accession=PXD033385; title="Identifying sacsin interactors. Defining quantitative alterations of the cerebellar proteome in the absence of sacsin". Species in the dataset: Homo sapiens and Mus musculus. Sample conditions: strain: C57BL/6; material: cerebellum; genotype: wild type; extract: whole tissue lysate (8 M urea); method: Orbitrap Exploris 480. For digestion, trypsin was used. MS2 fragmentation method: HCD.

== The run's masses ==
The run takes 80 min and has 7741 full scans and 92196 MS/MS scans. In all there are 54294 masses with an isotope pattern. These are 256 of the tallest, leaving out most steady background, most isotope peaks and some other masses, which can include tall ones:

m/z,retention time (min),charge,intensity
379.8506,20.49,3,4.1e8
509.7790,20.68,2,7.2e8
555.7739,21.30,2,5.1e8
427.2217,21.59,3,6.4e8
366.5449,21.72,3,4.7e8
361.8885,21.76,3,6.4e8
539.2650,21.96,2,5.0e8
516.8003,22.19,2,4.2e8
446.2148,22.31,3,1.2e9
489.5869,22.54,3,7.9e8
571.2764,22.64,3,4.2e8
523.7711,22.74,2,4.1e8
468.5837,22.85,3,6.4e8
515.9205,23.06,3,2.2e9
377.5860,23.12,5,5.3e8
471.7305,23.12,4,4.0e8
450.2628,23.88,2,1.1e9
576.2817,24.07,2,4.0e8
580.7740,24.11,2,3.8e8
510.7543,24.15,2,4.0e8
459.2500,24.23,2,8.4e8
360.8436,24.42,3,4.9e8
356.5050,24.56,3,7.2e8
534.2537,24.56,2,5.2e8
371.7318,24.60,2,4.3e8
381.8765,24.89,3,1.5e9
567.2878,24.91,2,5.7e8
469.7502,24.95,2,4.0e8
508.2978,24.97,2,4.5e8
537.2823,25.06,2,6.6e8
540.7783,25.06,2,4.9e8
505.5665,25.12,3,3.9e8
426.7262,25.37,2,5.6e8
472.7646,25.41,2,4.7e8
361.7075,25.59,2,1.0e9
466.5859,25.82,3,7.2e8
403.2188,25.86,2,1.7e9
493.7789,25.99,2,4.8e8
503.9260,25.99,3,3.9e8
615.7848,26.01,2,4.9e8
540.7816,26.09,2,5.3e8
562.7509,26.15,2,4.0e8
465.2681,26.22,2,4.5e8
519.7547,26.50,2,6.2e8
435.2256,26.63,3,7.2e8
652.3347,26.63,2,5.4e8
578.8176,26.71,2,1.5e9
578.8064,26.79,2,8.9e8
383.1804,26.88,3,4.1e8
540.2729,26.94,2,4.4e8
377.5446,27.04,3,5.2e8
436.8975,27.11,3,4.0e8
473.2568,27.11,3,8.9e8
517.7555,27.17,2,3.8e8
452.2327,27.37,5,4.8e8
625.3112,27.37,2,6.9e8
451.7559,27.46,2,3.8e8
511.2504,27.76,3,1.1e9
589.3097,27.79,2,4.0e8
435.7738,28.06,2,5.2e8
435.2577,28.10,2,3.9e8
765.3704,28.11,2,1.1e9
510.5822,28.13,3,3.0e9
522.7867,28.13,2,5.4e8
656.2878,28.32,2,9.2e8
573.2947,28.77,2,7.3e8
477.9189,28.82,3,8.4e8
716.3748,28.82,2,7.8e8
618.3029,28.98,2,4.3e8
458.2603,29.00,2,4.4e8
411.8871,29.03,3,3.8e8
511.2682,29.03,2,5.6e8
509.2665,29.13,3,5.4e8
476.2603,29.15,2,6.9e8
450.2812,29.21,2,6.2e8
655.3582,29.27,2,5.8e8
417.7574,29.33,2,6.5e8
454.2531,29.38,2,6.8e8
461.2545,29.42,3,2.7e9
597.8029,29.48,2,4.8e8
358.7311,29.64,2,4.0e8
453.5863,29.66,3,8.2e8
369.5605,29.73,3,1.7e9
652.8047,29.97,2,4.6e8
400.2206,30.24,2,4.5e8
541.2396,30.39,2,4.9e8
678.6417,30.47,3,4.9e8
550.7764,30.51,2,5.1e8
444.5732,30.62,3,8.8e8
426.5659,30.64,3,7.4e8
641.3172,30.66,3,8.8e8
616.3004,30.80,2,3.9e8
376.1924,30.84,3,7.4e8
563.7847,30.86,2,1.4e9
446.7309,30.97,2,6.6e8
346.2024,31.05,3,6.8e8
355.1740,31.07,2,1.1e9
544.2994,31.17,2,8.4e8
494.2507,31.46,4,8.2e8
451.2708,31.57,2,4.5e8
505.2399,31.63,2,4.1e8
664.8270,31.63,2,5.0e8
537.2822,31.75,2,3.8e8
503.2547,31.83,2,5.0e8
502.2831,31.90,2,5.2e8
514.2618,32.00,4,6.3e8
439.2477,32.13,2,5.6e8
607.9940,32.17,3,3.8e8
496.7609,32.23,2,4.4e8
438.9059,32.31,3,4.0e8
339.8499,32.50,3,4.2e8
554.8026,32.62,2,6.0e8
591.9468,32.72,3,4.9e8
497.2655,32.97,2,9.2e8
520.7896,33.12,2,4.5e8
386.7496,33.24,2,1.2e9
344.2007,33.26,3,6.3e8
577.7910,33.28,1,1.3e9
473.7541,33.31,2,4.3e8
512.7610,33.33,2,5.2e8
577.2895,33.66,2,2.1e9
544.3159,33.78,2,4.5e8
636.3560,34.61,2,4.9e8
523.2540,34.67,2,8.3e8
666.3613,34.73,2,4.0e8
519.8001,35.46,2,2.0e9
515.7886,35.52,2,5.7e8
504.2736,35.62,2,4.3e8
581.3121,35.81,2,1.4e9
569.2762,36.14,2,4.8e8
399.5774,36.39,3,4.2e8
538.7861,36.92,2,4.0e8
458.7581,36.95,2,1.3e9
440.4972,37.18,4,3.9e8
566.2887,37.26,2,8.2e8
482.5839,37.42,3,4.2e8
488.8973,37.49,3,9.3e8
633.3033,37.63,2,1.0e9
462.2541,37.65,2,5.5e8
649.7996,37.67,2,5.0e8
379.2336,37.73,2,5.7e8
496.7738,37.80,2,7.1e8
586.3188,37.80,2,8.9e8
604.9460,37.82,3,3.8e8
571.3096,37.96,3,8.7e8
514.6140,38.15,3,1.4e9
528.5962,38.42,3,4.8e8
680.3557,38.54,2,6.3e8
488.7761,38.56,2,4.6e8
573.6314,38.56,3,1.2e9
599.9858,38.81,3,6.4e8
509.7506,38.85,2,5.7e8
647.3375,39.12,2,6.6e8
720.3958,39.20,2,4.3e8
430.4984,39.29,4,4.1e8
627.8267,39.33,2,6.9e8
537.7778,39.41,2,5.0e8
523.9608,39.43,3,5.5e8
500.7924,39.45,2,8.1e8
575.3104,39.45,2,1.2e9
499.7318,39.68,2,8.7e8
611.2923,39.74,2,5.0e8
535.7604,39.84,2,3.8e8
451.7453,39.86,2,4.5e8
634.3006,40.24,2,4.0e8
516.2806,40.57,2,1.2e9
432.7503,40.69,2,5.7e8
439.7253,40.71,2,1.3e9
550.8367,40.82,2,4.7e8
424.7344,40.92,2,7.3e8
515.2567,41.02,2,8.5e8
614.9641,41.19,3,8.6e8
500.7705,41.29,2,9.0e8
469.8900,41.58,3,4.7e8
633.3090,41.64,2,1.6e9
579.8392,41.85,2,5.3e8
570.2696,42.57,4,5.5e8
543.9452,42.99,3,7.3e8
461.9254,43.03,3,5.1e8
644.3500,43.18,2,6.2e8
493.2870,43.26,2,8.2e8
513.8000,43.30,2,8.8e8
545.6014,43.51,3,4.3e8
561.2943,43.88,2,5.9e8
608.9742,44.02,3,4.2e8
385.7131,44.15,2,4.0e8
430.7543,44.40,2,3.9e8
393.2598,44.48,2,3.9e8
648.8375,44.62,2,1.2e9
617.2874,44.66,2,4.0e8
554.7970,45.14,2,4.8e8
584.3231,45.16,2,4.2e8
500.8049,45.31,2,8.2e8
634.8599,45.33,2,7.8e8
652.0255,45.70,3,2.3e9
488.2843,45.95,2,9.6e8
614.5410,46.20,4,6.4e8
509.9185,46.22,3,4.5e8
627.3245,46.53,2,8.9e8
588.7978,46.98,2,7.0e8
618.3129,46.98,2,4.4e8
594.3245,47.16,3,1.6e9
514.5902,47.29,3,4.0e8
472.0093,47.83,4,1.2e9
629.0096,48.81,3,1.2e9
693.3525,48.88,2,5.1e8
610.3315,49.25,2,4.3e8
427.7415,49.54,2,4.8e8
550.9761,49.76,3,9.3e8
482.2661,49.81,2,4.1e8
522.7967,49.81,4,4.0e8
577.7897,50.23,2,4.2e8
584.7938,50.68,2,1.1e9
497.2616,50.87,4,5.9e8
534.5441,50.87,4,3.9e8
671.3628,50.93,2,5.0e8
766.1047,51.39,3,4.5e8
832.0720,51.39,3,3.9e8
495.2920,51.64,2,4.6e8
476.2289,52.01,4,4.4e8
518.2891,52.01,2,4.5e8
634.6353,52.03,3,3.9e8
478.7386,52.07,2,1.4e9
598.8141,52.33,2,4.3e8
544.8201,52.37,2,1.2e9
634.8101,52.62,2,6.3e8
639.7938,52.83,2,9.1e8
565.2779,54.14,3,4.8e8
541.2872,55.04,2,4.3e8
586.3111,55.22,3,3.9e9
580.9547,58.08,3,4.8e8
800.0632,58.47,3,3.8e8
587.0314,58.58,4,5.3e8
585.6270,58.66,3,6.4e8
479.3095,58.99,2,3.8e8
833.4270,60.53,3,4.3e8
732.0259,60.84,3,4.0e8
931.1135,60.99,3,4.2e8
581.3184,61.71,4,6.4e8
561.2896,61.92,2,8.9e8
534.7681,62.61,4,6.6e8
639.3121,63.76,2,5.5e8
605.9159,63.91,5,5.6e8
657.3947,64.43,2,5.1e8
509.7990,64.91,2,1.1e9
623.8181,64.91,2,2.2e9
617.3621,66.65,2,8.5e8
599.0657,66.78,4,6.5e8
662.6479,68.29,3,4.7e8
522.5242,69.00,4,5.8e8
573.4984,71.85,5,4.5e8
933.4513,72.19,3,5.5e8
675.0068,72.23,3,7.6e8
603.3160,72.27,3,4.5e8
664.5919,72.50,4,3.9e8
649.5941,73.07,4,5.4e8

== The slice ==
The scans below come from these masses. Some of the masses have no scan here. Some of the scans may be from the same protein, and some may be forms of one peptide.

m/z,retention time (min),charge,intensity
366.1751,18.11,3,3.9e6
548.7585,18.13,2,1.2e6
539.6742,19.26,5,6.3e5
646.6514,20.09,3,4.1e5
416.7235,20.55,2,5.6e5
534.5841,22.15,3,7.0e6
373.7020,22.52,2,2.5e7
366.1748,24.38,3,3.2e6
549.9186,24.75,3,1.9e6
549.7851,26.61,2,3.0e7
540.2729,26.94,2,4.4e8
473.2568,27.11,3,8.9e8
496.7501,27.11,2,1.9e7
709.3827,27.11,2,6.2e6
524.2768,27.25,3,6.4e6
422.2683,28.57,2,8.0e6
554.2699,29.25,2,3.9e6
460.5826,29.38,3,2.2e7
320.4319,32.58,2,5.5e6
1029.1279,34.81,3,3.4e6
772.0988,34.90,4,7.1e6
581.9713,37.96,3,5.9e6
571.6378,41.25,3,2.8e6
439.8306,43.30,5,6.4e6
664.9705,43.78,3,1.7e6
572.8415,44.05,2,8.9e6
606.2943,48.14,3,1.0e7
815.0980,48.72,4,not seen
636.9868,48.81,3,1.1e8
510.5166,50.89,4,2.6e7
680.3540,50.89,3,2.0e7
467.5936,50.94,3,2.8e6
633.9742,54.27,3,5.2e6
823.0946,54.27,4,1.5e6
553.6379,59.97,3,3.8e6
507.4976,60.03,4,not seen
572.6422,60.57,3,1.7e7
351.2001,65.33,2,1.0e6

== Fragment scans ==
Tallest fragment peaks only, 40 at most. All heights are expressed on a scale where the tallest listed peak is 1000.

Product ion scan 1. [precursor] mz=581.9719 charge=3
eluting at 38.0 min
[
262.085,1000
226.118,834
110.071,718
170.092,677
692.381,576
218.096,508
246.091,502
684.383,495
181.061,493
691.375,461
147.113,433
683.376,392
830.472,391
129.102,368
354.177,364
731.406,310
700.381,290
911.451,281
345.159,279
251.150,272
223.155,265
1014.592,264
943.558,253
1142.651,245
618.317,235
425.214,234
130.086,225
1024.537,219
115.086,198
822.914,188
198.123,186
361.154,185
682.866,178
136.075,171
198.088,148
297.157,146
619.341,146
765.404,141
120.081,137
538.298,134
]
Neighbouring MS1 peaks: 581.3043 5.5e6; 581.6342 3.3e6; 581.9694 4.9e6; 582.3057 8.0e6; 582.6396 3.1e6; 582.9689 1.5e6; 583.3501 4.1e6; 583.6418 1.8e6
Match: NM(ox)VP(ox)QQALVIREGEK (confidence 75%)
From: Sodium/potassium-transporting ATPase subunit alpha-3 (Atp1a3, Q6PIC6) (or a close relative), if the peptide is right
Peak labels: y1+ at 147.113; y5+ at 618.317; y6+ at 731.406; y7+ at 830.472; y8+ at 943.558; y9+ at 1014.592; y10+ at 1142.651; y12++ at 692.381; b2+ at 262.085; b3+ at 361.154; y1-H2O+ at 129.102; y1-NH3+ at 130.086; y12-H2O++ at 683.376; b2-CH4SO+ at 198.088; b3-CH4SO+ at 297.157

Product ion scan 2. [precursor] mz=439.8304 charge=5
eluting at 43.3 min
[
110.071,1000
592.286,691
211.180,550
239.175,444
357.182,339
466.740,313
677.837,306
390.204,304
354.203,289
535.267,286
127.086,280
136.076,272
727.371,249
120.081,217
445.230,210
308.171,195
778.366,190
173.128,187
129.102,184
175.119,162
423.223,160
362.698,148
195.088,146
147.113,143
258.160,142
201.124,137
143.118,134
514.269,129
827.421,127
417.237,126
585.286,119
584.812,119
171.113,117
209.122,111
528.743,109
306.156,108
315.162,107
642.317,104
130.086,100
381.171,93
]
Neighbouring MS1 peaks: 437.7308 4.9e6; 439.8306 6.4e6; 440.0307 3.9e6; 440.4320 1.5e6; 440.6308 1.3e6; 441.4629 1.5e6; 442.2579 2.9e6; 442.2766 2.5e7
Match: HGIHPSLVADVHQYFYRR (confidence 99%)
From: Deubiquitinating protein VCPIP1 (Vcpip1, Q8CDG3)
Peak labels: y1+ at 175.119; y6++ at 466.740; y7++ at 535.267; y7+++ at 357.182; y8+++ at 390.204; y9++ at 642.317; y10++ at 677.837; y11++ at 727.371; y13++ at 827.421; b2+ at 195.088; b3+ at 308.171; b4+ at 445.230; b6++ at 315.162; b10++ at 514.269; b6-H2O++ at 306.156; b7-H2O++ at 362.698; a4+ at 417.237; int(GI-CO) at 143.118; int(GI) at 171.113; int(SL-CO) at 173.128; int(SL) at 201.124; imm H at 110.071; imm F at 120.081; imm Y at 136.076

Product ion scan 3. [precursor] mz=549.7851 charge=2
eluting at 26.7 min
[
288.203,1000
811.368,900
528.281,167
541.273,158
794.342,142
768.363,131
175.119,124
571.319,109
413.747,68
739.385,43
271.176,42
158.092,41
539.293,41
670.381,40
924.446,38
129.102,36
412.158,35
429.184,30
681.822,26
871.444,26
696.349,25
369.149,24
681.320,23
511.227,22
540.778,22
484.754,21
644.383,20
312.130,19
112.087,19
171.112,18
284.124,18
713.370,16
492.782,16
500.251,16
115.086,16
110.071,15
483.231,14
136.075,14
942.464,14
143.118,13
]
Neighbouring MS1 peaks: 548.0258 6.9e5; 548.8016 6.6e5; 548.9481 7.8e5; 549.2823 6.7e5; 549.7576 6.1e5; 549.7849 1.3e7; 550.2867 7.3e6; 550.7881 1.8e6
Match: (carb)-GGDRVPADLR (confidence 40%); else (carb)-GGDRVPADIR (confidence 40%)
From: Sodium/potassium-transporting ATPase subunit alpha-3 (Atp1a3, Q6PIC6) (or a close relative)
Peak labels for the leading candidate: y1+ at 175.119; y2+ at 288.203; y5+ at 571.319; y6+ at 670.381; y7++ at 413.747; b4+ at 429.184; b8+ at 811.368; b9+ at 924.446; y1-NH3+ at 158.092; y2-NH3+ at 271.176; b4-NH3+ at 412.158; b5-NH3+ at 511.227; b8-NH3+ at 794.342; precursor-H2O++ at 540.778; precursor-NH3++ at 541.273; int(PAD) at 284.124; imm R-NH3 at 112.087

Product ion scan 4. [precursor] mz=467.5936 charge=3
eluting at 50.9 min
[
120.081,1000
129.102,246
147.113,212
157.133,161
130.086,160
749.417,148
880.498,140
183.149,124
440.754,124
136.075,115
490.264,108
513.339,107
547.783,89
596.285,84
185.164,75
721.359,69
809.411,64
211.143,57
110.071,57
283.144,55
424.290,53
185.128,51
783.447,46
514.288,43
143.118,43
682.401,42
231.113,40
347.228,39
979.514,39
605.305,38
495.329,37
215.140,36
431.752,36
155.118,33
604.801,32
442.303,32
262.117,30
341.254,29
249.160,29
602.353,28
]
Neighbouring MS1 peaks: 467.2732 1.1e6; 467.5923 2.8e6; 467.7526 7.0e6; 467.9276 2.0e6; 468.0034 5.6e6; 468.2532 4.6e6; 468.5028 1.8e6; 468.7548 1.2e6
Match: PLYFPTELHRK (confidence 99%)
From: Heme oxygenase 2 (Hmox2, O70252)
Peak labels: y1+ at 147.113; y5+ at 682.401; y6+ at 783.447; y7+ at 880.498; y7++ at 440.754; y8++ at 514.288; b2+ at 211.143; y1-H2O+ at 129.102; y1-NH3+ at 130.086; y7-H2O++ at 431.752; a2+ at 183.149; imm H at 110.071; imm F at 120.081; imm Y at 136.075

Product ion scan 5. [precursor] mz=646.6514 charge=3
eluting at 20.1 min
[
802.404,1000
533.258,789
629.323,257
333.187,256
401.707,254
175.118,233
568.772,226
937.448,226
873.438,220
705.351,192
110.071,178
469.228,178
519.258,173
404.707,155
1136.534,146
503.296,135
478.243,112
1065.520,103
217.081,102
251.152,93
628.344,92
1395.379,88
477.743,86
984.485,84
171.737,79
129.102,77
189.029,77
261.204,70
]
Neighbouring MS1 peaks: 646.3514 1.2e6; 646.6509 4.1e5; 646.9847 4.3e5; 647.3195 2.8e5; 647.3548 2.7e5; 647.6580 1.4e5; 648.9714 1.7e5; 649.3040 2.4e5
Match: HLRDQSAEQAPSDLSQR (confidence 99%)
From: Deubiquitinating protein VCPIP1 (Vcpip1, Q8CDG3)
Peak labels: y1+ at 175.118; y4+ at 503.296; y6+ at 705.351; y7+ at 802.404; y7++ at 401.707; y8+ at 873.438; b2+ at 251.152; b7++ at 404.707; b8+ at 937.448; b8++ at 469.228; b9+ at 1065.520; b9++ at 533.258; b10+ at 1136.534; b10++ at 568.772; y9-NH3+ at 984.485; imm H at 110.071

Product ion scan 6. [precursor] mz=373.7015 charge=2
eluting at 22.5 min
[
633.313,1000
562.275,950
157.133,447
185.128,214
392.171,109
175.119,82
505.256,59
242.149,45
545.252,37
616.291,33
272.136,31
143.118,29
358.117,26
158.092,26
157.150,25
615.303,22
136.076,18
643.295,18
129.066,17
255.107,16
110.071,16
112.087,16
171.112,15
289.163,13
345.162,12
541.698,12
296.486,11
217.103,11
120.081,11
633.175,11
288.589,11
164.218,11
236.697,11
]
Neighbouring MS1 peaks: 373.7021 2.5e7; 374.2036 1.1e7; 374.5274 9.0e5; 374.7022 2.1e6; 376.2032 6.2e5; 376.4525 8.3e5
Match: IAGLCNR (confidence 99%)
From: Sodium/potassium-transporting ATPase subunit alpha-3 (Atp1a3, Q6PIC6) (or a close relative)
Peak labels: y1+ at 175.119; y2+ at 289.163; y3+ at 392.171; y4+ at 505.256; y5+ at 562.275; y6+ at 633.313; b2+ at 185.128; b3+ at 242.149; y1-NH3+ at 158.092; y2-NH3+ at 272.136; y5-NH3+ at 545.252; y6-NH3+ at 616.291; a2+ at 157.133; int(AG) at 129.066; int(GL-CO) at 143.118; int(GL) at 171.112; imm R-NH3 at 112.087

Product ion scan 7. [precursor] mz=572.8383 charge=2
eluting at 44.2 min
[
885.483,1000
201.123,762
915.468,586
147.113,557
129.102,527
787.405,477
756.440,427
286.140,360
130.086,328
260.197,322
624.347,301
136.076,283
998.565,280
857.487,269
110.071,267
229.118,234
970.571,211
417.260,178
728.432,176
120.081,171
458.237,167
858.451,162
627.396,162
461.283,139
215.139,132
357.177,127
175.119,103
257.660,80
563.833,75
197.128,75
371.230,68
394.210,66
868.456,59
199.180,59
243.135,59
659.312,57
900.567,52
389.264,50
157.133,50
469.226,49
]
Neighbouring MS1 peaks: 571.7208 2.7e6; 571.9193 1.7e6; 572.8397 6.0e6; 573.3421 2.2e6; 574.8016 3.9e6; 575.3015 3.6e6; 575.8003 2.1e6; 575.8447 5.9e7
Match: RFIPLEELK (confidence 99%)
From: Thymocyte nuclear protein 1 (Thyn1, Q91YJ3)
Peak labels: y1+ at 147.113; y2+ at 260.197; b3+ at 417.260; b4++ at 257.660; b5+ at 627.396; b6+ at 756.440; b7+ at 885.483; b8+ at 998.565; y1-H2O+ at 129.102; y1-NH3+ at 130.086; y3-H2O+ at 371.230; b7-NH3+ at 868.456; a3+ at 389.264; a7+ at 857.487; a8+ at 970.571; precursor-H2O++ at 563.833; int(LE-CO) at 215.139; int(LE) at 243.135; int(PLEE) at 469.226; imm F at 120.081

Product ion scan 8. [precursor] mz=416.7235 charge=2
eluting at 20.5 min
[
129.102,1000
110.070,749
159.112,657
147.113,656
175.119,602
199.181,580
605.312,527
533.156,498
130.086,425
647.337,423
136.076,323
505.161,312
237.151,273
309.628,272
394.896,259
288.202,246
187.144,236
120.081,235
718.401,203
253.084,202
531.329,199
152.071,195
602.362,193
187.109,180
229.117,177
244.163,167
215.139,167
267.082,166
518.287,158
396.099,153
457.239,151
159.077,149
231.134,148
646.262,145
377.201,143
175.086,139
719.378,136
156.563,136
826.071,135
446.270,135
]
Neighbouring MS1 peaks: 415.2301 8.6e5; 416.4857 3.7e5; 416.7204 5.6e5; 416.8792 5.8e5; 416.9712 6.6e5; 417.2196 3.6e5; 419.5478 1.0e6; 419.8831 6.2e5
Match: no confident match

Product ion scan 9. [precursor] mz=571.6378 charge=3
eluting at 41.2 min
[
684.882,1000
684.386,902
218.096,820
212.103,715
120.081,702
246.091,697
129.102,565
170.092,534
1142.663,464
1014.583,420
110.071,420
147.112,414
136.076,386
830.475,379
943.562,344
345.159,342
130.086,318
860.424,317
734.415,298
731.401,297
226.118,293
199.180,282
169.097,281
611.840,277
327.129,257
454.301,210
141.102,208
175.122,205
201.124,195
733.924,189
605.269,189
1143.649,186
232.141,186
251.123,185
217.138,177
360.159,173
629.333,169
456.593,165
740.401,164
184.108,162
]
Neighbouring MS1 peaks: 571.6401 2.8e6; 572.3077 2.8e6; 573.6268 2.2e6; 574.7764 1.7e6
Match: NMVPQQ(deam)ALVIREGEK (confidence 60%); else NMVPQ(deam)QALVIREGEK (confidence 30%); else NMVPQQALVIREGEK at M+1 (confidence 5%)
From: Sodium/potassium-transporting ATPase subunit alpha-3 (Atp1a3, Q6PIC6) (or a close relative)
Peak labels for the leading candidate: y1+ at 147.112; y6+ at 731.401; y7+ at 830.475; y8+ at 943.562; y9+ at 1014.583; y10+ at 1143.649; y12++ at 684.882; y13++ at 734.415; b2+ at 246.091; b3+ at 345.159; y1-H2O+ at 129.102; y1-NH3+ at 130.086; a2+ at 218.096

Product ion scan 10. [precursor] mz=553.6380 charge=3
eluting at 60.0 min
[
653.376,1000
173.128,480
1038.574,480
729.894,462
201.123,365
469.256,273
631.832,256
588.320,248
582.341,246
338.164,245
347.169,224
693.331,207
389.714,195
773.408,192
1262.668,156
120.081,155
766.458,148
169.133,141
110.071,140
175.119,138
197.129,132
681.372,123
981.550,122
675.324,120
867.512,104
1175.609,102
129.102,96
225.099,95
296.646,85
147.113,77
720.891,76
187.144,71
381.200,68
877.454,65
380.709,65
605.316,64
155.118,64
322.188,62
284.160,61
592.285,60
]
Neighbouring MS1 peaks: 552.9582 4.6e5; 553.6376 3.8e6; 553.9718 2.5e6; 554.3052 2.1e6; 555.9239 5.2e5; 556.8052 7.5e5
Match: LSPVSHGNTIALFFR (confidence 99%)
From: Ribosome quality control complex subunit TCF25 (Tcf25, Q8R3L2)
Peak labels: y1+ at 175.119; y2+ at 322.188; y3+ at 469.256; y4+ at 582.341; y5+ at 653.376; y6+ at 766.458; y7+ at 867.512; y8+ at 981.550; y9+ at 1038.574; y10++ at 588.320; y11+ at 1262.668; y11++ at 631.832; y12++ at 681.372; y13++ at 729.894; y14++ at 773.408; b2+ at 201.123; y13-H2O++ at 720.891; a2+ at 173.128; int(PV-CO) at 169.133; int(PV) at 197.129; int(SH) at 225.099; int(SPV) at 284.160; int(PVSHGN) at 592.285; imm H at 110.071; imm F at 120.081

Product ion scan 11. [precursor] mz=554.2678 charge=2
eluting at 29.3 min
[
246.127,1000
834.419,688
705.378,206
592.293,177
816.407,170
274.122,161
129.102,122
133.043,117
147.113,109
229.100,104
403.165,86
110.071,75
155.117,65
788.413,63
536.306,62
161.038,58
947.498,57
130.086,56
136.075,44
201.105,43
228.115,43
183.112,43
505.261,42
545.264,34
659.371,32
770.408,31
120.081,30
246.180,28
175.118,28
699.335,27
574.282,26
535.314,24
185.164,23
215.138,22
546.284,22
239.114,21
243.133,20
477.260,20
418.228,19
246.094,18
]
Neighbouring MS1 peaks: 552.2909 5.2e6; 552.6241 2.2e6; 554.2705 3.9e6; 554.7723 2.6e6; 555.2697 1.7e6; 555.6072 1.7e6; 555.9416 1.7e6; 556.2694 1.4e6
Match: C(cam)IELSSGS(fo)VK (confidence 80%); else C(cam)IELSS(fo)GSVK (confidence 5%)
From: Sodium/potassium-transporting ATPase subunit alpha-3 (Atp1a3, Q6PIC6)
Peak labels for the leading candidate: y1+ at 147.113; y2+ at 246.180; y4+ at 418.228; y5+ at 505.261; y6+ at 592.293; y7+ at 705.378; y8+ at 834.419; y9+ at 947.498; b2+ at 274.122; b3+ at 403.165; y1-H2O+ at 129.102; y1-NH3+ at 130.086; y6-H2O+ at 574.282; y8-H2O+ at 816.407; a1+ at 133.043; a2+ at 246.127; precursor-H2O++ at 545.264; int(IE-CO) at 215.138; int(IE) at 243.133

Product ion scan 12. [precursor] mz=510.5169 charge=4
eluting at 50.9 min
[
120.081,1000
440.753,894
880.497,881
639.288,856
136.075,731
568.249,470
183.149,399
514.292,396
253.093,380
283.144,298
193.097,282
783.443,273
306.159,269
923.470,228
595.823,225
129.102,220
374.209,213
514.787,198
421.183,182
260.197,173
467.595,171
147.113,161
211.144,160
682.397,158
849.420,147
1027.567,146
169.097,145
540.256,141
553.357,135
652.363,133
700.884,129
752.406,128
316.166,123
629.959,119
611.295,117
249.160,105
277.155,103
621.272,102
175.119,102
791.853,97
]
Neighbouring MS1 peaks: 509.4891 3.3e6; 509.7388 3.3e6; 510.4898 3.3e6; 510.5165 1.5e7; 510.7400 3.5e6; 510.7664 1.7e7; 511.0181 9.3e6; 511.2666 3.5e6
Compared with scan 4, the neutral mass is about 638.28 Da heavier. Recurring here: scan 4's y1+, y5+, y6+, y7+, y7++ and y8++. Moved by the same mass: that scan's b2+ to 849.420 (b8+ here).
Match: DHPAFAPLYFPTELHRK (confidence 99%)
From: Heme oxygenase 2 (Hmox2, O70252)
Peak labels: y1+ at 147.113; y4+ at 553.357; y5+ at 682.397; y6+ at 783.443; y7+ at 880.497; y7++ at 440.753; y8+ at 1027.567; y8++ at 514.292; y9++ at 595.823; y10++ at 652.363; y11++ at 700.884; y11+++ at 467.595; b2+ at 253.093; b4+ at 421.183; b5+ at 568.249; b6+ at 639.288; b8+ at 849.420; y1-H2O+ at 129.102; b6-H2O+ at 621.272; a5+ at 540.256; a6+ at 611.295; int(PA) at 169.097; int(PL-CO) at 183.149; int(PL) at 211.144; int(LY-CO) at 249.160; int(LY) at 277.155; int(PAF) at 316.166; int(PLY) at 374.209; imm F at 120.081; imm Y at 136.075

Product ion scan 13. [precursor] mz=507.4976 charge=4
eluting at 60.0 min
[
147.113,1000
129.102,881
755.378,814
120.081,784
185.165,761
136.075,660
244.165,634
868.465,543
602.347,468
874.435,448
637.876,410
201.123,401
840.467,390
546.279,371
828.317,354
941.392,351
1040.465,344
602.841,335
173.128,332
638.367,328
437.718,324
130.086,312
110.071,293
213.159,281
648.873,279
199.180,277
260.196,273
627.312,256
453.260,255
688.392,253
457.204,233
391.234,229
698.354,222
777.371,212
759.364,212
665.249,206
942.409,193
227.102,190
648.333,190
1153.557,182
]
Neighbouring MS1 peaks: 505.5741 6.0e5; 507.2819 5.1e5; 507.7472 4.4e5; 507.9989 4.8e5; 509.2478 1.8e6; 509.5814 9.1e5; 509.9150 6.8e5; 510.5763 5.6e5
Match: VLGFC(cam)HYYLPEEQFPK (confidence 99%)
From: Sodium/potassium-transporting ATPase subunit alpha-3 (Atp1a3, Q6PIC6)
Peak labels: y1+ at 147.113; y2+ at 244.165; y3+ at 391.234; y5+ at 648.333; y6+ at 777.371; y7+ at 874.435; y7++ at 437.718; b2+ at 213.159; b8+ at 1040.465; b9+ at 1153.557; y1-H2O+ at 129.102; y1-NH3+ at 130.086; y6-H2O+ at 759.364; a2+ at 185.165; int(PE) at 227.102; imm H at 110.071; imm F at 120.081; imm Y at 136.075

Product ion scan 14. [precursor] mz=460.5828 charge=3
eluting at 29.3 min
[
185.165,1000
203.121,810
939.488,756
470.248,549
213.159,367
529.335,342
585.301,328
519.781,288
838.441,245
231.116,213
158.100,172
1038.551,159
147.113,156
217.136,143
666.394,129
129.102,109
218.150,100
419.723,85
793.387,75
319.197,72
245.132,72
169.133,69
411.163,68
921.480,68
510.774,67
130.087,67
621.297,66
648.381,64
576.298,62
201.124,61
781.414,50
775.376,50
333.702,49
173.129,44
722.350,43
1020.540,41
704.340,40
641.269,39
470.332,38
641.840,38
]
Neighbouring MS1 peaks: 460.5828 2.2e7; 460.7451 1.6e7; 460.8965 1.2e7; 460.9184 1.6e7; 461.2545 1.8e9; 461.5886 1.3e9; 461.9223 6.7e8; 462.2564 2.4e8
Match: not identified

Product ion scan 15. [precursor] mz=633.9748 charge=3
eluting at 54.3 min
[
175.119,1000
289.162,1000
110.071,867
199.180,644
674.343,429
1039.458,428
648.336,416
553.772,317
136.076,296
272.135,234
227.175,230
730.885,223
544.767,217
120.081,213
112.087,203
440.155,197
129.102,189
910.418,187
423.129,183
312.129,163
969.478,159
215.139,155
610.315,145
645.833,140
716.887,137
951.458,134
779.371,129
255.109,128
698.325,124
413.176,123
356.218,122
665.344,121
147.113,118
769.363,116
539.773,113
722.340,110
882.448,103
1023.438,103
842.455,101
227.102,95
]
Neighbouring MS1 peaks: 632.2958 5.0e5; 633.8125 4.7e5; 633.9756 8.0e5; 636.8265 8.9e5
Match: SSHTWVALSHIAGLC(triox)NR (confidence 90%)
From: Sodium/potassium-transporting ATPase subunit alpha-3 (Atp1a3, Q6PIC6)
Peak labels: y1+ at 175.119; y2+ at 289.162; y3+ at 440.155; b3+ at 312.129; b4+ at 413.176; b6+ at 698.325; b7+ at 769.363; b8+ at 882.448; b9+ at 969.478; b10++ at 553.772; b11++ at 610.315; b12++ at 645.833; b13++ at 674.343; b14++ at 730.885; y2-NH3+ at 272.135; y3-NH3+ at 423.129; b10-H2O++ at 544.767; b13-H2O++ at 665.344; imm H at 110.071; imm R-NH3 at 112.087

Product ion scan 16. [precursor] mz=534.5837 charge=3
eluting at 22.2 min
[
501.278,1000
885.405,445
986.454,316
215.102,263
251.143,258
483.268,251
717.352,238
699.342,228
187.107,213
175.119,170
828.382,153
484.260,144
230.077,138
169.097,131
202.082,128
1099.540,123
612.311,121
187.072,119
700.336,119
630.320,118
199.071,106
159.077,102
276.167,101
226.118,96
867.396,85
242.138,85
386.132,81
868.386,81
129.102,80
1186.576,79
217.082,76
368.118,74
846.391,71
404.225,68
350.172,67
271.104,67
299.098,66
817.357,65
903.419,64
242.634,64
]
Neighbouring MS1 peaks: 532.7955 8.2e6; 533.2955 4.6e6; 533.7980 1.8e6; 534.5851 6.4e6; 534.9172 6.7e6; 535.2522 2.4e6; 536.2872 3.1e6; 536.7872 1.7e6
Match: unknown

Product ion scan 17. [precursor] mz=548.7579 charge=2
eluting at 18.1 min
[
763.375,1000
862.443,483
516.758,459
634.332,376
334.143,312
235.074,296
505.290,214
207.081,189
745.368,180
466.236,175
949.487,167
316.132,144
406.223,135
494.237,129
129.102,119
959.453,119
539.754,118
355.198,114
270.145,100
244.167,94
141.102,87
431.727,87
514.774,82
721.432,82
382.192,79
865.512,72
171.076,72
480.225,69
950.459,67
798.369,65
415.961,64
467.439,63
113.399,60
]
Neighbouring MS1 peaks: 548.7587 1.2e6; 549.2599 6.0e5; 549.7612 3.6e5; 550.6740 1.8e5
Match: M(ox)SVEEVCRK (confidence 99%)
From: Sodium/potassium-transporting ATPase subunit alpha-3 (Atp1a3, Q6PIC6)
Peak labels: y3+ at 406.223; y4+ at 505.290; y5+ at 634.332; y6+ at 763.375; y6++ at 382.192; y7+ at 862.443; y7++ at 431.727; b2+ at 235.074; b3+ at 334.143; y1-H2O+ at 129.102; y6-H2O+ at 745.368; y8-H2O++ at 466.236; b2-CH4SO+ at 171.076; b3-CH4SO+ at 270.145; b3-H2O+ at 316.132; a2+ at 207.081; precursor-CH4SO++ at 516.758; precursor-H2O++ at 539.754

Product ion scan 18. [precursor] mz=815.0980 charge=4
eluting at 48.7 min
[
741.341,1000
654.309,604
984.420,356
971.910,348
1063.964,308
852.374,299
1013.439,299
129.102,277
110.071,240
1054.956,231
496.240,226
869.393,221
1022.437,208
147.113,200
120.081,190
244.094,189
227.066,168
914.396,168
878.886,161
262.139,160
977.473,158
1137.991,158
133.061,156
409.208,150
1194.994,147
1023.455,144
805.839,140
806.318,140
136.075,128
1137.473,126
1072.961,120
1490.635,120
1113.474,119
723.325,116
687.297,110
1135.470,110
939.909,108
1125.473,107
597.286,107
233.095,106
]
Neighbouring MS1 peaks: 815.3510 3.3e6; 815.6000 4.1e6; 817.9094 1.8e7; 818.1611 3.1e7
Match: MTVAHM(ox)WFDNQIHEADTTEDQSGTSFDK (confidence 95%)
From: Sodium/potassium-transporting ATPase subunit alpha-3 (Atp1a3, Q6PIC6)
Peak labels: y1+ at 147.113; y2+ at 262.139; y3+ at 409.208; y4+ at 496.240; y5+ at 597.286; y6+ at 654.309; y7+ at 741.341; y8+ at 869.393; y9+ at 984.420; y10+ at 1113.474; b2+ at 233.095; b6+ at 687.297; b9+ at 1135.470; b14++ at 878.886; b15++ at 914.396; b16++ at 971.910; b17++ at 1022.437; b18++ at 1072.961; b19++ at 1137.473; b20++ at 1194.994; y1-H2O+ at 129.102; y7-H2O+ at 723.325; y8-NH3+ at 852.374; b13-NH3++ at 805.839; b17-H2O++ at 1013.439; b18-H2O++ at 1063.964; int(DQ) at 244.094; imm H at 110.071; imm F at 120.081

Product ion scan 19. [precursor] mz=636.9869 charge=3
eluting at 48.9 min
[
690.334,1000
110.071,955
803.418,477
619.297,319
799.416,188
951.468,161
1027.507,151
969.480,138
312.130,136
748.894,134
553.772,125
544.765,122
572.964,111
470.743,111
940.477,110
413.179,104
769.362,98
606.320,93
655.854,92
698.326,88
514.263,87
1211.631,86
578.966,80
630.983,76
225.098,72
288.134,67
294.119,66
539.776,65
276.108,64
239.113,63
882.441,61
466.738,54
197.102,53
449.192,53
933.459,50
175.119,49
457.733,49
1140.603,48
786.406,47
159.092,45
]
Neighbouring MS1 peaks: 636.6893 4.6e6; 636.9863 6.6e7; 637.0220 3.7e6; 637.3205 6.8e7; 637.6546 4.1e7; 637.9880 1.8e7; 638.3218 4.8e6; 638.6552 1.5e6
Relative to scan 15, this peptide measures about 9.04 Da heavier. Recurring here: scan 15's b3+, b4+, b6+, b7+, b8+, b9+, b10++ and y1+. Shifted by that mass: that scan's y3+ to 449.192.
Match: SSHTWVALSHIAGLC(cam)NR (confidence 99%)
From: Sodium/potassium-transporting ATPase subunit alpha-3 (Atp1a3, Q6PIC6)
Peak labels: y1+ at 175.119; y3+ at 449.192; y3++ at 225.098; y5+ at 619.297; y6+ at 690.334; y7+ at 803.418; y8+ at 940.477; y8++ at 470.743; y9+ at 1027.507; y9++ at 514.263; y10+ at 1140.603; y11+ at 1211.631; y11++ at 606.320; y12++ at 655.854; y13++ at 748.894; y14++ at 799.416; y15+++ at 578.966; b3+ at 312.130; b4+ at 413.179; b6+ at 698.326; b7+ at 769.362; b8+ at 882.441; b9+ at 969.480; b10++ at 553.772; b3-H2O+ at 294.119; b9-H2O+ at 951.468; b10-H2O++ at 544.765; precursor-H2O+++ at 630.983; int(HT) at 239.113; int(TW) at 288.134; imm H at 110.071; imm W at 159.092

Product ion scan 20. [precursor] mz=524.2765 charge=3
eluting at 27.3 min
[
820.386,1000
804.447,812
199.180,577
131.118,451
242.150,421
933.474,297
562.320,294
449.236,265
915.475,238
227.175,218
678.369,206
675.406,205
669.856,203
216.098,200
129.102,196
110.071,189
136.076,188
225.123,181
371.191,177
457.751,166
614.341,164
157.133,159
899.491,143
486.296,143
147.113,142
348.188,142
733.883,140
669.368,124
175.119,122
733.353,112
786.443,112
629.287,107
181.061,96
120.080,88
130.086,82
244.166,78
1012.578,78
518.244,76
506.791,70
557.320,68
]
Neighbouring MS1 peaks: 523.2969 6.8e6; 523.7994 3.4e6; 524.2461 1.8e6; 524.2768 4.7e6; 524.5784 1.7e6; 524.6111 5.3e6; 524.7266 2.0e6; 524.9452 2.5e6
Match: SQQNTLEELRQPK (confidence 99%)
From: G protein-regulated inducer of neurite outgrowth 3 (Gprin3, Q8BWS5)
Peak labels: y1+ at 147.113; y2+ at 244.166; y7+ at 899.491; y8+ at 1012.578; y8++ at 506.791; y9++ at 557.320; y10++ at 614.341; y11++ at 678.369; b2+ at 216.098; y1-H2O+ at 129.102; y1-NH3+ at 130.086; y11-H2O++ at 669.368; y11-NH3++ at 669.856; y12-NH3++ at 733.883

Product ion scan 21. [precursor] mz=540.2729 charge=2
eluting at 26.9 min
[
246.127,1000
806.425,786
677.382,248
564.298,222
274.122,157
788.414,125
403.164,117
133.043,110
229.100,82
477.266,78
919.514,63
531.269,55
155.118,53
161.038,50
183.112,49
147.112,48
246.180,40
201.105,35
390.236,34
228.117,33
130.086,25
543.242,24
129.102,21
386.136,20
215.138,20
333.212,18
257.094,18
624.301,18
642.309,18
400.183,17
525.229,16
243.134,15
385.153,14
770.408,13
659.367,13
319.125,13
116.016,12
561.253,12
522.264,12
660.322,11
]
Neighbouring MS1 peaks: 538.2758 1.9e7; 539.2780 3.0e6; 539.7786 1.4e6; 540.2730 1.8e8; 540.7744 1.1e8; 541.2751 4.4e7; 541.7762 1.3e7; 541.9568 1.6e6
Match: C(cam)IELSSGSVK (confidence 99%)
From: Sodium/potassium-transporting ATPase subunit alpha-3 (Atp1a3, Q6PIC6)
Peak labels: y1+ at 147.112; y2+ at 246.180; y3+ at 333.212; y4+ at 390.236; y5+ at 477.266; y6+ at 564.298; y7+ at 677.382; y8+ at 806.425; y9+ at 919.514; b2+ at 274.122; b3+ at 403.164; y1-H2O+ at 129.102; y1-NH3+ at 130.086; y7-H2O+ at 659.367; y8-H2O+ at 788.414; b3-H2O+ at 385.153; a1+ at 133.043; a2+ at 246.127; precursor-H2O++ at 531.269; int(IE-CO) at 215.138; int(IE) at 243.134; int(SSGS) at 319.125

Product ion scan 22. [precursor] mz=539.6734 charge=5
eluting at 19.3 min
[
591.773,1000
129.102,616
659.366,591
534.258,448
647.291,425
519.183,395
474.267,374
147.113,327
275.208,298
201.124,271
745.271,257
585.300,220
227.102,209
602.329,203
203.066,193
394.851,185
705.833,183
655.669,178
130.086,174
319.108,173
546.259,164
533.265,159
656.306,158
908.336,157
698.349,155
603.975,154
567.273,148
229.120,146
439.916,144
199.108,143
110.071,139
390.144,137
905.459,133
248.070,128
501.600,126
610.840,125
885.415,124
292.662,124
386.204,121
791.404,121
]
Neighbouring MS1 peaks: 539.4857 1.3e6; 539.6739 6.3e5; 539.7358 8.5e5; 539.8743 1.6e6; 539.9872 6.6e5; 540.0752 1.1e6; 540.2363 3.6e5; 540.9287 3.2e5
Match: SDAEGKPARQGKLEVEGGPGEQAQQK (confidence 60%)
From: Transcription elongation factor A protein-like 5 (Tceal5, Q8CCT4), if the peptide is right
Peak labels: y1+ at 147.113; y4+ at 474.267; y5+ at 602.329; b2+ at 203.066; b18++ at 905.459; b18+++ at 603.975; b21+++ at 698.349; y1-H2O+ at 129.102; y1-NH3+ at 130.086; y3-NH3+ at 386.204; y5-NH3+ at 585.300

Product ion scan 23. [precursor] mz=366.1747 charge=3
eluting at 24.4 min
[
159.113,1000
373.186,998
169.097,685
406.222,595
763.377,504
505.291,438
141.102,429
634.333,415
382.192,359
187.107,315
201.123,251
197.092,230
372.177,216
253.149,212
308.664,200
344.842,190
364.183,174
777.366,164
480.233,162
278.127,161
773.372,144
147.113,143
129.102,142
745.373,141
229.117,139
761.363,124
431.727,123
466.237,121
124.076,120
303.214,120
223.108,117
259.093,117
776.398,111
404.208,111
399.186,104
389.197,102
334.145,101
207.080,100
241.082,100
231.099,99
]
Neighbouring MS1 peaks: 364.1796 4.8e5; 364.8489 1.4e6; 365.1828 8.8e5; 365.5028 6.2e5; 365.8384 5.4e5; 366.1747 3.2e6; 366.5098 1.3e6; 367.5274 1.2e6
Same neutral mass as scan 17, in a different charge state, but 6 min later. Recurring here: that scan's b3+, y3+, y4+, y5+, y6+, y6++ and y7++.
Match: M(ox)SVEEVCRK (confidence 99%)
From: Sodium/potassium-transporting ATPase subunit alpha-3 (Atp1a3, Q6PIC6)
Peak labels: y1+ at 147.113; y2+ at 303.214; y3+ at 406.222; y4+ at 505.291; y4++ at 253.149; y5+ at 634.333; y6+ at 763.377; y6++ at 382.192; y7++ at 431.727; b3+ at 334.145; y1-H2O+ at 129.102; y3-NH3+ at 389.197; y5-H2O++ at 308.664; y6-H2O+ at 745.373; y6-H2O++ at 373.186; y8-H2O++ at 466.237; b4-CH4SO+ at 399.186; a2+ at 207.080; precursor-CH4SO+++ at 344.842; int(SV-CO) at 159.113; int(SV-H2O) at 169.097; int(SV) at 187.107; int(VE-CO) at 201.123; int(VE) at 229.117; int(EE-CO) at 231.099; int(EE-H2O) at 241.082; int(EE) at 259.093

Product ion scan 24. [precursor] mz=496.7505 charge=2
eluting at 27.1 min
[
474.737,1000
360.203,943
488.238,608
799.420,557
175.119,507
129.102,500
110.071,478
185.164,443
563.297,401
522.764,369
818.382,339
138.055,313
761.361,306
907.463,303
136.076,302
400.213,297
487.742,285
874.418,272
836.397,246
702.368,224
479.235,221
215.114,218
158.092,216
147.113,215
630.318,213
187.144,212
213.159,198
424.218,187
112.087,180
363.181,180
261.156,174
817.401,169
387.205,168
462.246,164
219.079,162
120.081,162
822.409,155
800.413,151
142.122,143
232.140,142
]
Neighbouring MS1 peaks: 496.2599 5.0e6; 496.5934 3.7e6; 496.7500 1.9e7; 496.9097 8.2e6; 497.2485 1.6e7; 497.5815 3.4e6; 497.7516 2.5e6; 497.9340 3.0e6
Match: TGDRTVMGR (confidence 99%)
From: Sodium/potassium-transporting ATPase subunit alpha-3 (Atp1a3, Q6PIC6) (or a close relative)
Peak labels: y1+ at 175.119; y2+ at 232.140; y3+ at 363.181; y4+ at 462.246; y5+ at 563.297; y6++ at 360.203; b6+ at 630.318; b7+ at 761.361; b8+ at 818.382; y1-NH3+ at 158.092; y2-NH3+ at 215.114; y6-NH3+ at 702.368; y7-NH3+ at 817.401; y8-NH3+ at 874.418; precursor-H2O++ at 487.742; precursor-NH3++ at 488.238; imm R-NH3 at 112.087

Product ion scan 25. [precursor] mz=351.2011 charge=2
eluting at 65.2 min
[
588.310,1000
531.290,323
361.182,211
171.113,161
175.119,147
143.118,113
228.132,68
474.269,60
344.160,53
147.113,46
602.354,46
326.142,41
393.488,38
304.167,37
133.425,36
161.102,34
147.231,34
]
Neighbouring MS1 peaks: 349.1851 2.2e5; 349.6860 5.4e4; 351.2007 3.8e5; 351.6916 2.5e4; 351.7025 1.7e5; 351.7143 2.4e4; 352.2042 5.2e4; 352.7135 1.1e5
Match: LGGLGER (confidence 99%)
From: Sodium/potassium-transporting ATPase subunit alpha-3 (Atp1a3, Q6PIC6) (or a close relative)
Peak labels: y1+ at 175.119; y2+ at 304.167; y3+ at 361.182; y4+ at 474.269; y5+ at 531.290; y6+ at 588.310; b2+ at 171.113; b3+ at 228.132; y3-NH3+ at 344.160; a2+ at 143.118

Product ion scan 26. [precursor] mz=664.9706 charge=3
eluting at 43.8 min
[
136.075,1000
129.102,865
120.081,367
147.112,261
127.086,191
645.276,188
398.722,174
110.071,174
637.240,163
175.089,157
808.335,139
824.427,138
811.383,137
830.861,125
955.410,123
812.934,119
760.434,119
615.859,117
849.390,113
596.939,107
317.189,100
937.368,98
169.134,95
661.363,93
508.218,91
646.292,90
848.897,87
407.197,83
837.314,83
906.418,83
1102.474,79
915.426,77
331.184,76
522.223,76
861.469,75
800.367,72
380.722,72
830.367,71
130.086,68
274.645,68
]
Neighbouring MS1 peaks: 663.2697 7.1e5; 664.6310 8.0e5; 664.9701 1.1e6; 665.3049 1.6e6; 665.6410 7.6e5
Match: AMKLEDEAFFYHSNC(cam)K at M+3 (confidence 90%)
From: Thymocyte nuclear protein 1 (Thyn1, Q91YJ3)
Peak labels: y1+ at 147.112; y4+ at 508.218; y5+ at 645.276; y6+ at 808.335; y7+ at 955.410; y8+ at 1102.474; y13++ at 830.367; b3+ at 331.184; y1-H2O+ at 129.102; y1-NH3+ at 130.086; a2+ at 175.089; imm H at 110.071; imm F at 120.081; imm Y at 136.075

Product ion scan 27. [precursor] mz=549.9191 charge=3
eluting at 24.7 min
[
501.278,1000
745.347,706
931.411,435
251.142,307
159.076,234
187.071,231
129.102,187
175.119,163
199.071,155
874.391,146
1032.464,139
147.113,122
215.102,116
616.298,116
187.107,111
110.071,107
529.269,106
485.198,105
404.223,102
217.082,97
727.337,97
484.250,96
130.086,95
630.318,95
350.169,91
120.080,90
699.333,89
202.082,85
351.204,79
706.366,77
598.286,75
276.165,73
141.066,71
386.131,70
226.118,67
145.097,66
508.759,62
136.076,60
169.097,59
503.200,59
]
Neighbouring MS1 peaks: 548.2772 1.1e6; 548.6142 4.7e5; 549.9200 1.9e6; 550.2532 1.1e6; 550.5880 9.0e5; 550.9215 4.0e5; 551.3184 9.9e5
Match: VDNSSLTGES(fo)EPQTR (confidence 90%)
From: Sodium/potassium-transporting ATPase subunit alpha-3 (Atp1a3, Q6PIC6) (or a close relative)
Peak labels: y1+ at 175.119; y2+ at 276.165; y3+ at 404.223; y4+ at 501.278; y4++ at 251.142; y5+ at 630.318; y6+ at 745.347; y7+ at 874.391; y8+ at 931.411; y9+ at 1032.464; b2+ at 215.102; b5+ at 503.200; b6+ at 616.298; y4-NH3+ at 484.250; y6-H2O+ at 727.337; b5-H2O+ at 485.198; b6-H2O+ at 598.286; b7-H2O+ at 699.333; a2+ at 187.107; int(TG-H2O) at 141.066; int(TG) at 159.076; int(GE) at 187.071; int(NS) at 202.082; int(PQ) at 226.118

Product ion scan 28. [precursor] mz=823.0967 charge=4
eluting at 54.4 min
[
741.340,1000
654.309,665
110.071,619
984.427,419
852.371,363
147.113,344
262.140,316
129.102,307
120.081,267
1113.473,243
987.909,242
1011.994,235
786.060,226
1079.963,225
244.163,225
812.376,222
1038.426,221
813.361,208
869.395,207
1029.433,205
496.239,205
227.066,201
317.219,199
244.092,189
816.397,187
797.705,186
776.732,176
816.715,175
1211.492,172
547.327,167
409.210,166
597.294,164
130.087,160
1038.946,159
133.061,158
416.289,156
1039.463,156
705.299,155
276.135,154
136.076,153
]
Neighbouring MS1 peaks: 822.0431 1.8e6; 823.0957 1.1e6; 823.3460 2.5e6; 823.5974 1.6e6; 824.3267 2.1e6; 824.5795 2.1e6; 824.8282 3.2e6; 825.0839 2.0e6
Match: MTVAHM(ox)W(diox)FDNQIHEADTTEDQSGTSFDK (confidence 15%); else M(ox)TVAHMW(diox)FDNQIHEADTTEDQSGTSFDK (confidence 5%); else M(diox)TVAHM(ox)WFDNQIHEADTTEDQSGTSFDK (confidence 5%)
From: Sodium/potassium-transporting ATPase subunit alpha-3 (Atp1a3, Q6PIC6), if the peptide is right
Peak labels for the leading candidate: y1+ at 147.113; y2+ at 262.140; y3+ at 409.210; y4+ at 496.239; y5+ at 597.294; y6+ at 654.309; y7+ at 741.340; y8+ at 869.395; y9+ at 984.427; y10+ at 1113.473; b16++ at 987.909; b17++ at 1038.426; y1-H2O+ at 129.102; y1-NH3+ at 130.087; y8-NH3+ at 852.371; b17-H2O++ at 1029.433; int(DQ) at 244.092; imm H at 110.071; imm F at 120.081

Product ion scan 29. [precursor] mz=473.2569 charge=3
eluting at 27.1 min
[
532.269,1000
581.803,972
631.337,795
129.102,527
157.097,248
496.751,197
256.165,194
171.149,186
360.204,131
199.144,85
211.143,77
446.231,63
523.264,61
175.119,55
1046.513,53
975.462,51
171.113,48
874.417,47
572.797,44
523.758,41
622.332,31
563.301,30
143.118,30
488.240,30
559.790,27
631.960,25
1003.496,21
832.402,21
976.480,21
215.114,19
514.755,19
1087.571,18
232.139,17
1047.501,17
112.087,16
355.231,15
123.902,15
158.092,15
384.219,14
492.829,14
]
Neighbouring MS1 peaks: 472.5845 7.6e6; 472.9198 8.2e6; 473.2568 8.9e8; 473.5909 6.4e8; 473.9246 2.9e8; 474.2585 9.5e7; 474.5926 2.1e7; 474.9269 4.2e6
Against scan 24, the neutral mass is about 425.26 Da heavier. The two peak together, so the shorter may have broken off the longer in the ion source. Recurring here: that scan's y1+, y2+, y5+ and y6++.
Match: GVVVATGDRTVMGR (confidence 99%)
From: Sodium/potassium-transporting ATPase subunit alpha-3 (Atp1a3, Q6PIC6)
Peak labels: y1+ at 175.119; y2+ at 232.139; y5+ at 563.301; y6++ at 360.204; y8++ at 446.231; y9++ at 496.751; y10++ at 532.269; y11++ at 581.803; y12++ at 631.337; b2+ at 157.097; b3+ at 256.165; b4+ at 355.231; b13++ at 622.332; y1-NH3+ at 158.092; y2-NH3+ at 215.114; y8-NH3+ at 874.417; y9-NH3+ at 975.462; y9-NH3++ at 488.240; y10-NH3+ at 1046.513; y10-H2O++ at 523.264; y10-NH3++ at 523.758; y11-H2O++ at 572.797; a2+ at 129.102; int(VA-CO) at 143.118; int(VA) at 171.113; int(VV-CO) at 171.149; int(VV) at 199.144; imm R-NH3 at 112.087

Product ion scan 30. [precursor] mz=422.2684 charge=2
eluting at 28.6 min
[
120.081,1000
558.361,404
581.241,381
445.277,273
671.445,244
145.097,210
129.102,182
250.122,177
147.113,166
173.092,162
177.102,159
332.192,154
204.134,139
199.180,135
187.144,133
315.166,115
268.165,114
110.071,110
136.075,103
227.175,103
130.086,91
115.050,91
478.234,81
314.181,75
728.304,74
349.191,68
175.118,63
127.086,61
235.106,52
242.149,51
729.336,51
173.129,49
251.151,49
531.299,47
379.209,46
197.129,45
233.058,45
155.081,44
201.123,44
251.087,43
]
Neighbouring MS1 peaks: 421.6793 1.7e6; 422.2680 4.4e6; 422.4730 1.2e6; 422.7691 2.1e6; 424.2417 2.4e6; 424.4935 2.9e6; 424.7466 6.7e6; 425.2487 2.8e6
Match: ATILLQGK (confidence 99%)
From: Sodium/potassium-transporting ATPase subunit alpha-3 (Atp1a3, Q6PIC6)
Peak labels: y1+ at 147.113; y2+ at 204.134; y3+ at 332.192; y4+ at 445.277; y5+ at 558.361; y6+ at 671.445; b2+ at 173.092; y1-H2O+ at 129.102; y1-NH3+ at 130.086; y3-H2O+ at 314.181; y3-NH3+ at 315.166; b2-H2O+ at 155.081; b3-H2O+ at 268.165; a2+ at 145.097

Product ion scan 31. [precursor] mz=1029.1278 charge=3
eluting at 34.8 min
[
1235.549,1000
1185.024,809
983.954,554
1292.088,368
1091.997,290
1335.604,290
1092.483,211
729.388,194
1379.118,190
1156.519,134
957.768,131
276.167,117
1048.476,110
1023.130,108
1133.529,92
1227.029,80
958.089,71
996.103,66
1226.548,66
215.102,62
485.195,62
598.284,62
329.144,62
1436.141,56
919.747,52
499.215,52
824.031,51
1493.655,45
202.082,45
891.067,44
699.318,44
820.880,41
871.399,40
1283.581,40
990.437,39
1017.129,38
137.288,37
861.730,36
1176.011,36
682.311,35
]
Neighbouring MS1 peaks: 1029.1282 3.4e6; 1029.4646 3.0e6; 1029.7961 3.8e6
Match: VDNSSLTGESEPQTRSPDCTHDNPLETR (confidence 99%)
From: Sodium/potassium-transporting ATPase subunit alpha-3 (Atp1a3, Q6PIC6)
Peak labels: y2+ at 276.167; y6+ at 729.388; y14++ at 820.880; y15++ at 871.399; y17++ at 983.954; y18++ at 1048.476; y19++ at 1091.997; y20++ at 1156.519; y21++ at 1185.024; y22++ at 1235.549; y23++ at 1292.088; y24++ at 1335.604; y25++ at 1379.118; y25+++ at 919.747; y26++ at 1436.141; y26+++ at 957.768; y27++ at 1493.655; y27+++ at 996.103; b2+ at 215.102; b3+ at 329.144; b10+ at 990.437; y21-H2O++ at 1176.011; y22-H2O++ at 1226.548; y23-NH3++ at 1283.581; b5-H2O+ at 485.195; b6-H2O+ at 598.284; precursor-H2O+++ at 1023.130; int(NS) at 202.082

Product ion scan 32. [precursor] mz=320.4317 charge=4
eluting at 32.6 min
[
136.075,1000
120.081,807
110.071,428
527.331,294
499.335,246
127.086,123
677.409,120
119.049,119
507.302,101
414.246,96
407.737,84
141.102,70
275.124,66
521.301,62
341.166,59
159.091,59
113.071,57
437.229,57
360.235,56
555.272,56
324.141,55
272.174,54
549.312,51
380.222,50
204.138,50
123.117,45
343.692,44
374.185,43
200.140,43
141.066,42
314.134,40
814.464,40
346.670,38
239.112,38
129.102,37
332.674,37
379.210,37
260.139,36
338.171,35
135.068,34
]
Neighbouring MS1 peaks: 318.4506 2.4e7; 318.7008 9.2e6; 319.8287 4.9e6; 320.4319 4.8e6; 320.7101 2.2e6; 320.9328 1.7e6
Match: unknown

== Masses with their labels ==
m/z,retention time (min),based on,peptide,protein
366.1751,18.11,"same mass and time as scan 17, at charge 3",M(ox)SVEEVCRK,Atp1a3
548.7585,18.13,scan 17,M(ox)SVEEVCRK,Atp1a3
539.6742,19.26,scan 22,SDAEGKPARQGKLEVEGGPGEQAQQK (uncertain),"Tceal5, if the peptide is right"
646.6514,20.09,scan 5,HLRDQSAEQAPSDLSQR,Vcpip1
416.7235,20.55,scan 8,unknown,-
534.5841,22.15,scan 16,unknown,-
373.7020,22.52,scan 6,IAGLCNR,Atp1a3 (or a close relative)
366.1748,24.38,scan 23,M(ox)SVEEVCRK,Atp1a3
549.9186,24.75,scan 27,VDNSSLTGES(fo)EPQTR,Atp1a3 (or a close relative)
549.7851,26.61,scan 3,(carb)-GGDRVPADLR (I or L uncertain),Atp1a3 (or a close relative)
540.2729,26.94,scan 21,C(cam)IELSSGSVK,Atp1a3
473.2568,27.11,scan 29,GVVVATGDRTVMGR,Atp1a3
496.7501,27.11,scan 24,TGDRTVMGR,Atp1a3 (or a close relative)
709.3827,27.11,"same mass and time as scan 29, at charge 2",GVVVATGDRTVMGR,Atp1a3
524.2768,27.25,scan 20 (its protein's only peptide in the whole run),SQQNTLEELRQPK,Gprin3 (rests on one peptide)
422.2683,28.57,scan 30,ATILLQGK,Atp1a3
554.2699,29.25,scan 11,C(cam)IELSSGS(fo)VK (site uncertain),Atp1a3
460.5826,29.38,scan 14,unknown,-
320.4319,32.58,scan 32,unknown,-
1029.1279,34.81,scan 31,VDNSSLTGESEPQTRSPDCTHDNPLETR,Atp1a3
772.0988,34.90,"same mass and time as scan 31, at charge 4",VDNSSLTGESEPQTRSPDCTHDNPLETR,Atp1a3
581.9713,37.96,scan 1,NM(ox)VP(ox)QQALVIREGEK (uncertain),"Atp1a3 (or a close relative), if the peptide is right"
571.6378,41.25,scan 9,NMVPQQ(deam)ALVIREGEK (modification uncertain),Atp1a3 (or a close relative)
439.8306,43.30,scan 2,HGIHPSLVADVHQYFYRR,Vcpip1
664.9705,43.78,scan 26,AMKLEDEAFFYHSNC(cam)K at M+3,Thyn1
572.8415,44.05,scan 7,RFIPLEELK,Thyn1
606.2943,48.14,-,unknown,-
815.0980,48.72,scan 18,MTVAHM(ox)WFDNQIHEADTTEDQSGTSFDK,Atp1a3
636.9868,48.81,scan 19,SSHTWVALSHIAGLC(cam)NR,Atp1a3
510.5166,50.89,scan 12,DHPAFAPLYFPTELHRK,Hmox2
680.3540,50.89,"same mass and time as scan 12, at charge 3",DHPAFAPLYFPTELHRK,Hmox2
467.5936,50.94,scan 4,PLYFPTELHRK,Hmox2
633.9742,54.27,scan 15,SSHTWVALSHIAGLC(triox)NR,Atp1a3
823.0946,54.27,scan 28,MTVAHM(ox)W(diox)FDNQIHEADTTEDQSGTSFDK (only a guess),"Atp1a3, if the peptide is right"
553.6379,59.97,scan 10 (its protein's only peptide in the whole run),LSPVSHGNTIALFFR,Tcf25 (rests on one peptide)
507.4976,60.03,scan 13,VLGFC(cam)HYYLPEEQFPK,Atp1a3
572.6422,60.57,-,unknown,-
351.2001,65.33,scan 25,LGGLGER,Atp1a3 (or a close relative)

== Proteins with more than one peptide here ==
- Scans 2 and 5: 2 peptides of Deubiquitinating protein VCPIP1 (Vcpip1, Q8CDG3). These scans cover residues 424-441 and 1122-1138 of its 1220 residues.
- Scans 3, 6, 9, 11, 13, 15, 17, 18, 19, 21, 23, 24, 25, 27, 29, 30 and 31: 14 peptides of Sodium/potassium-transporting ATPase subunit alpha-3 (Atp1a3, Q6PIC6). These scans cover residues 36-44, 153-167, 185-194, 203-230, 246-259, 376-420, 449-458, 509-516 and 535-557 of its 1013 residues. 6 of the peptides could also come from a close relative. Scans 1 and 28 may belong here too.
- Scans 4 and 12: 2 peptides of Heme oxygenase 2 (Hmox2, O70252). These scans cover residues 89-105 of its 315 residues.
- Scans 7 and 26: 2 peptides of Thymocyte nuclear protein 1 (Thyn1, Q91YJ3). These scans cover residues 105-120 and 172-180 of its 226 residues.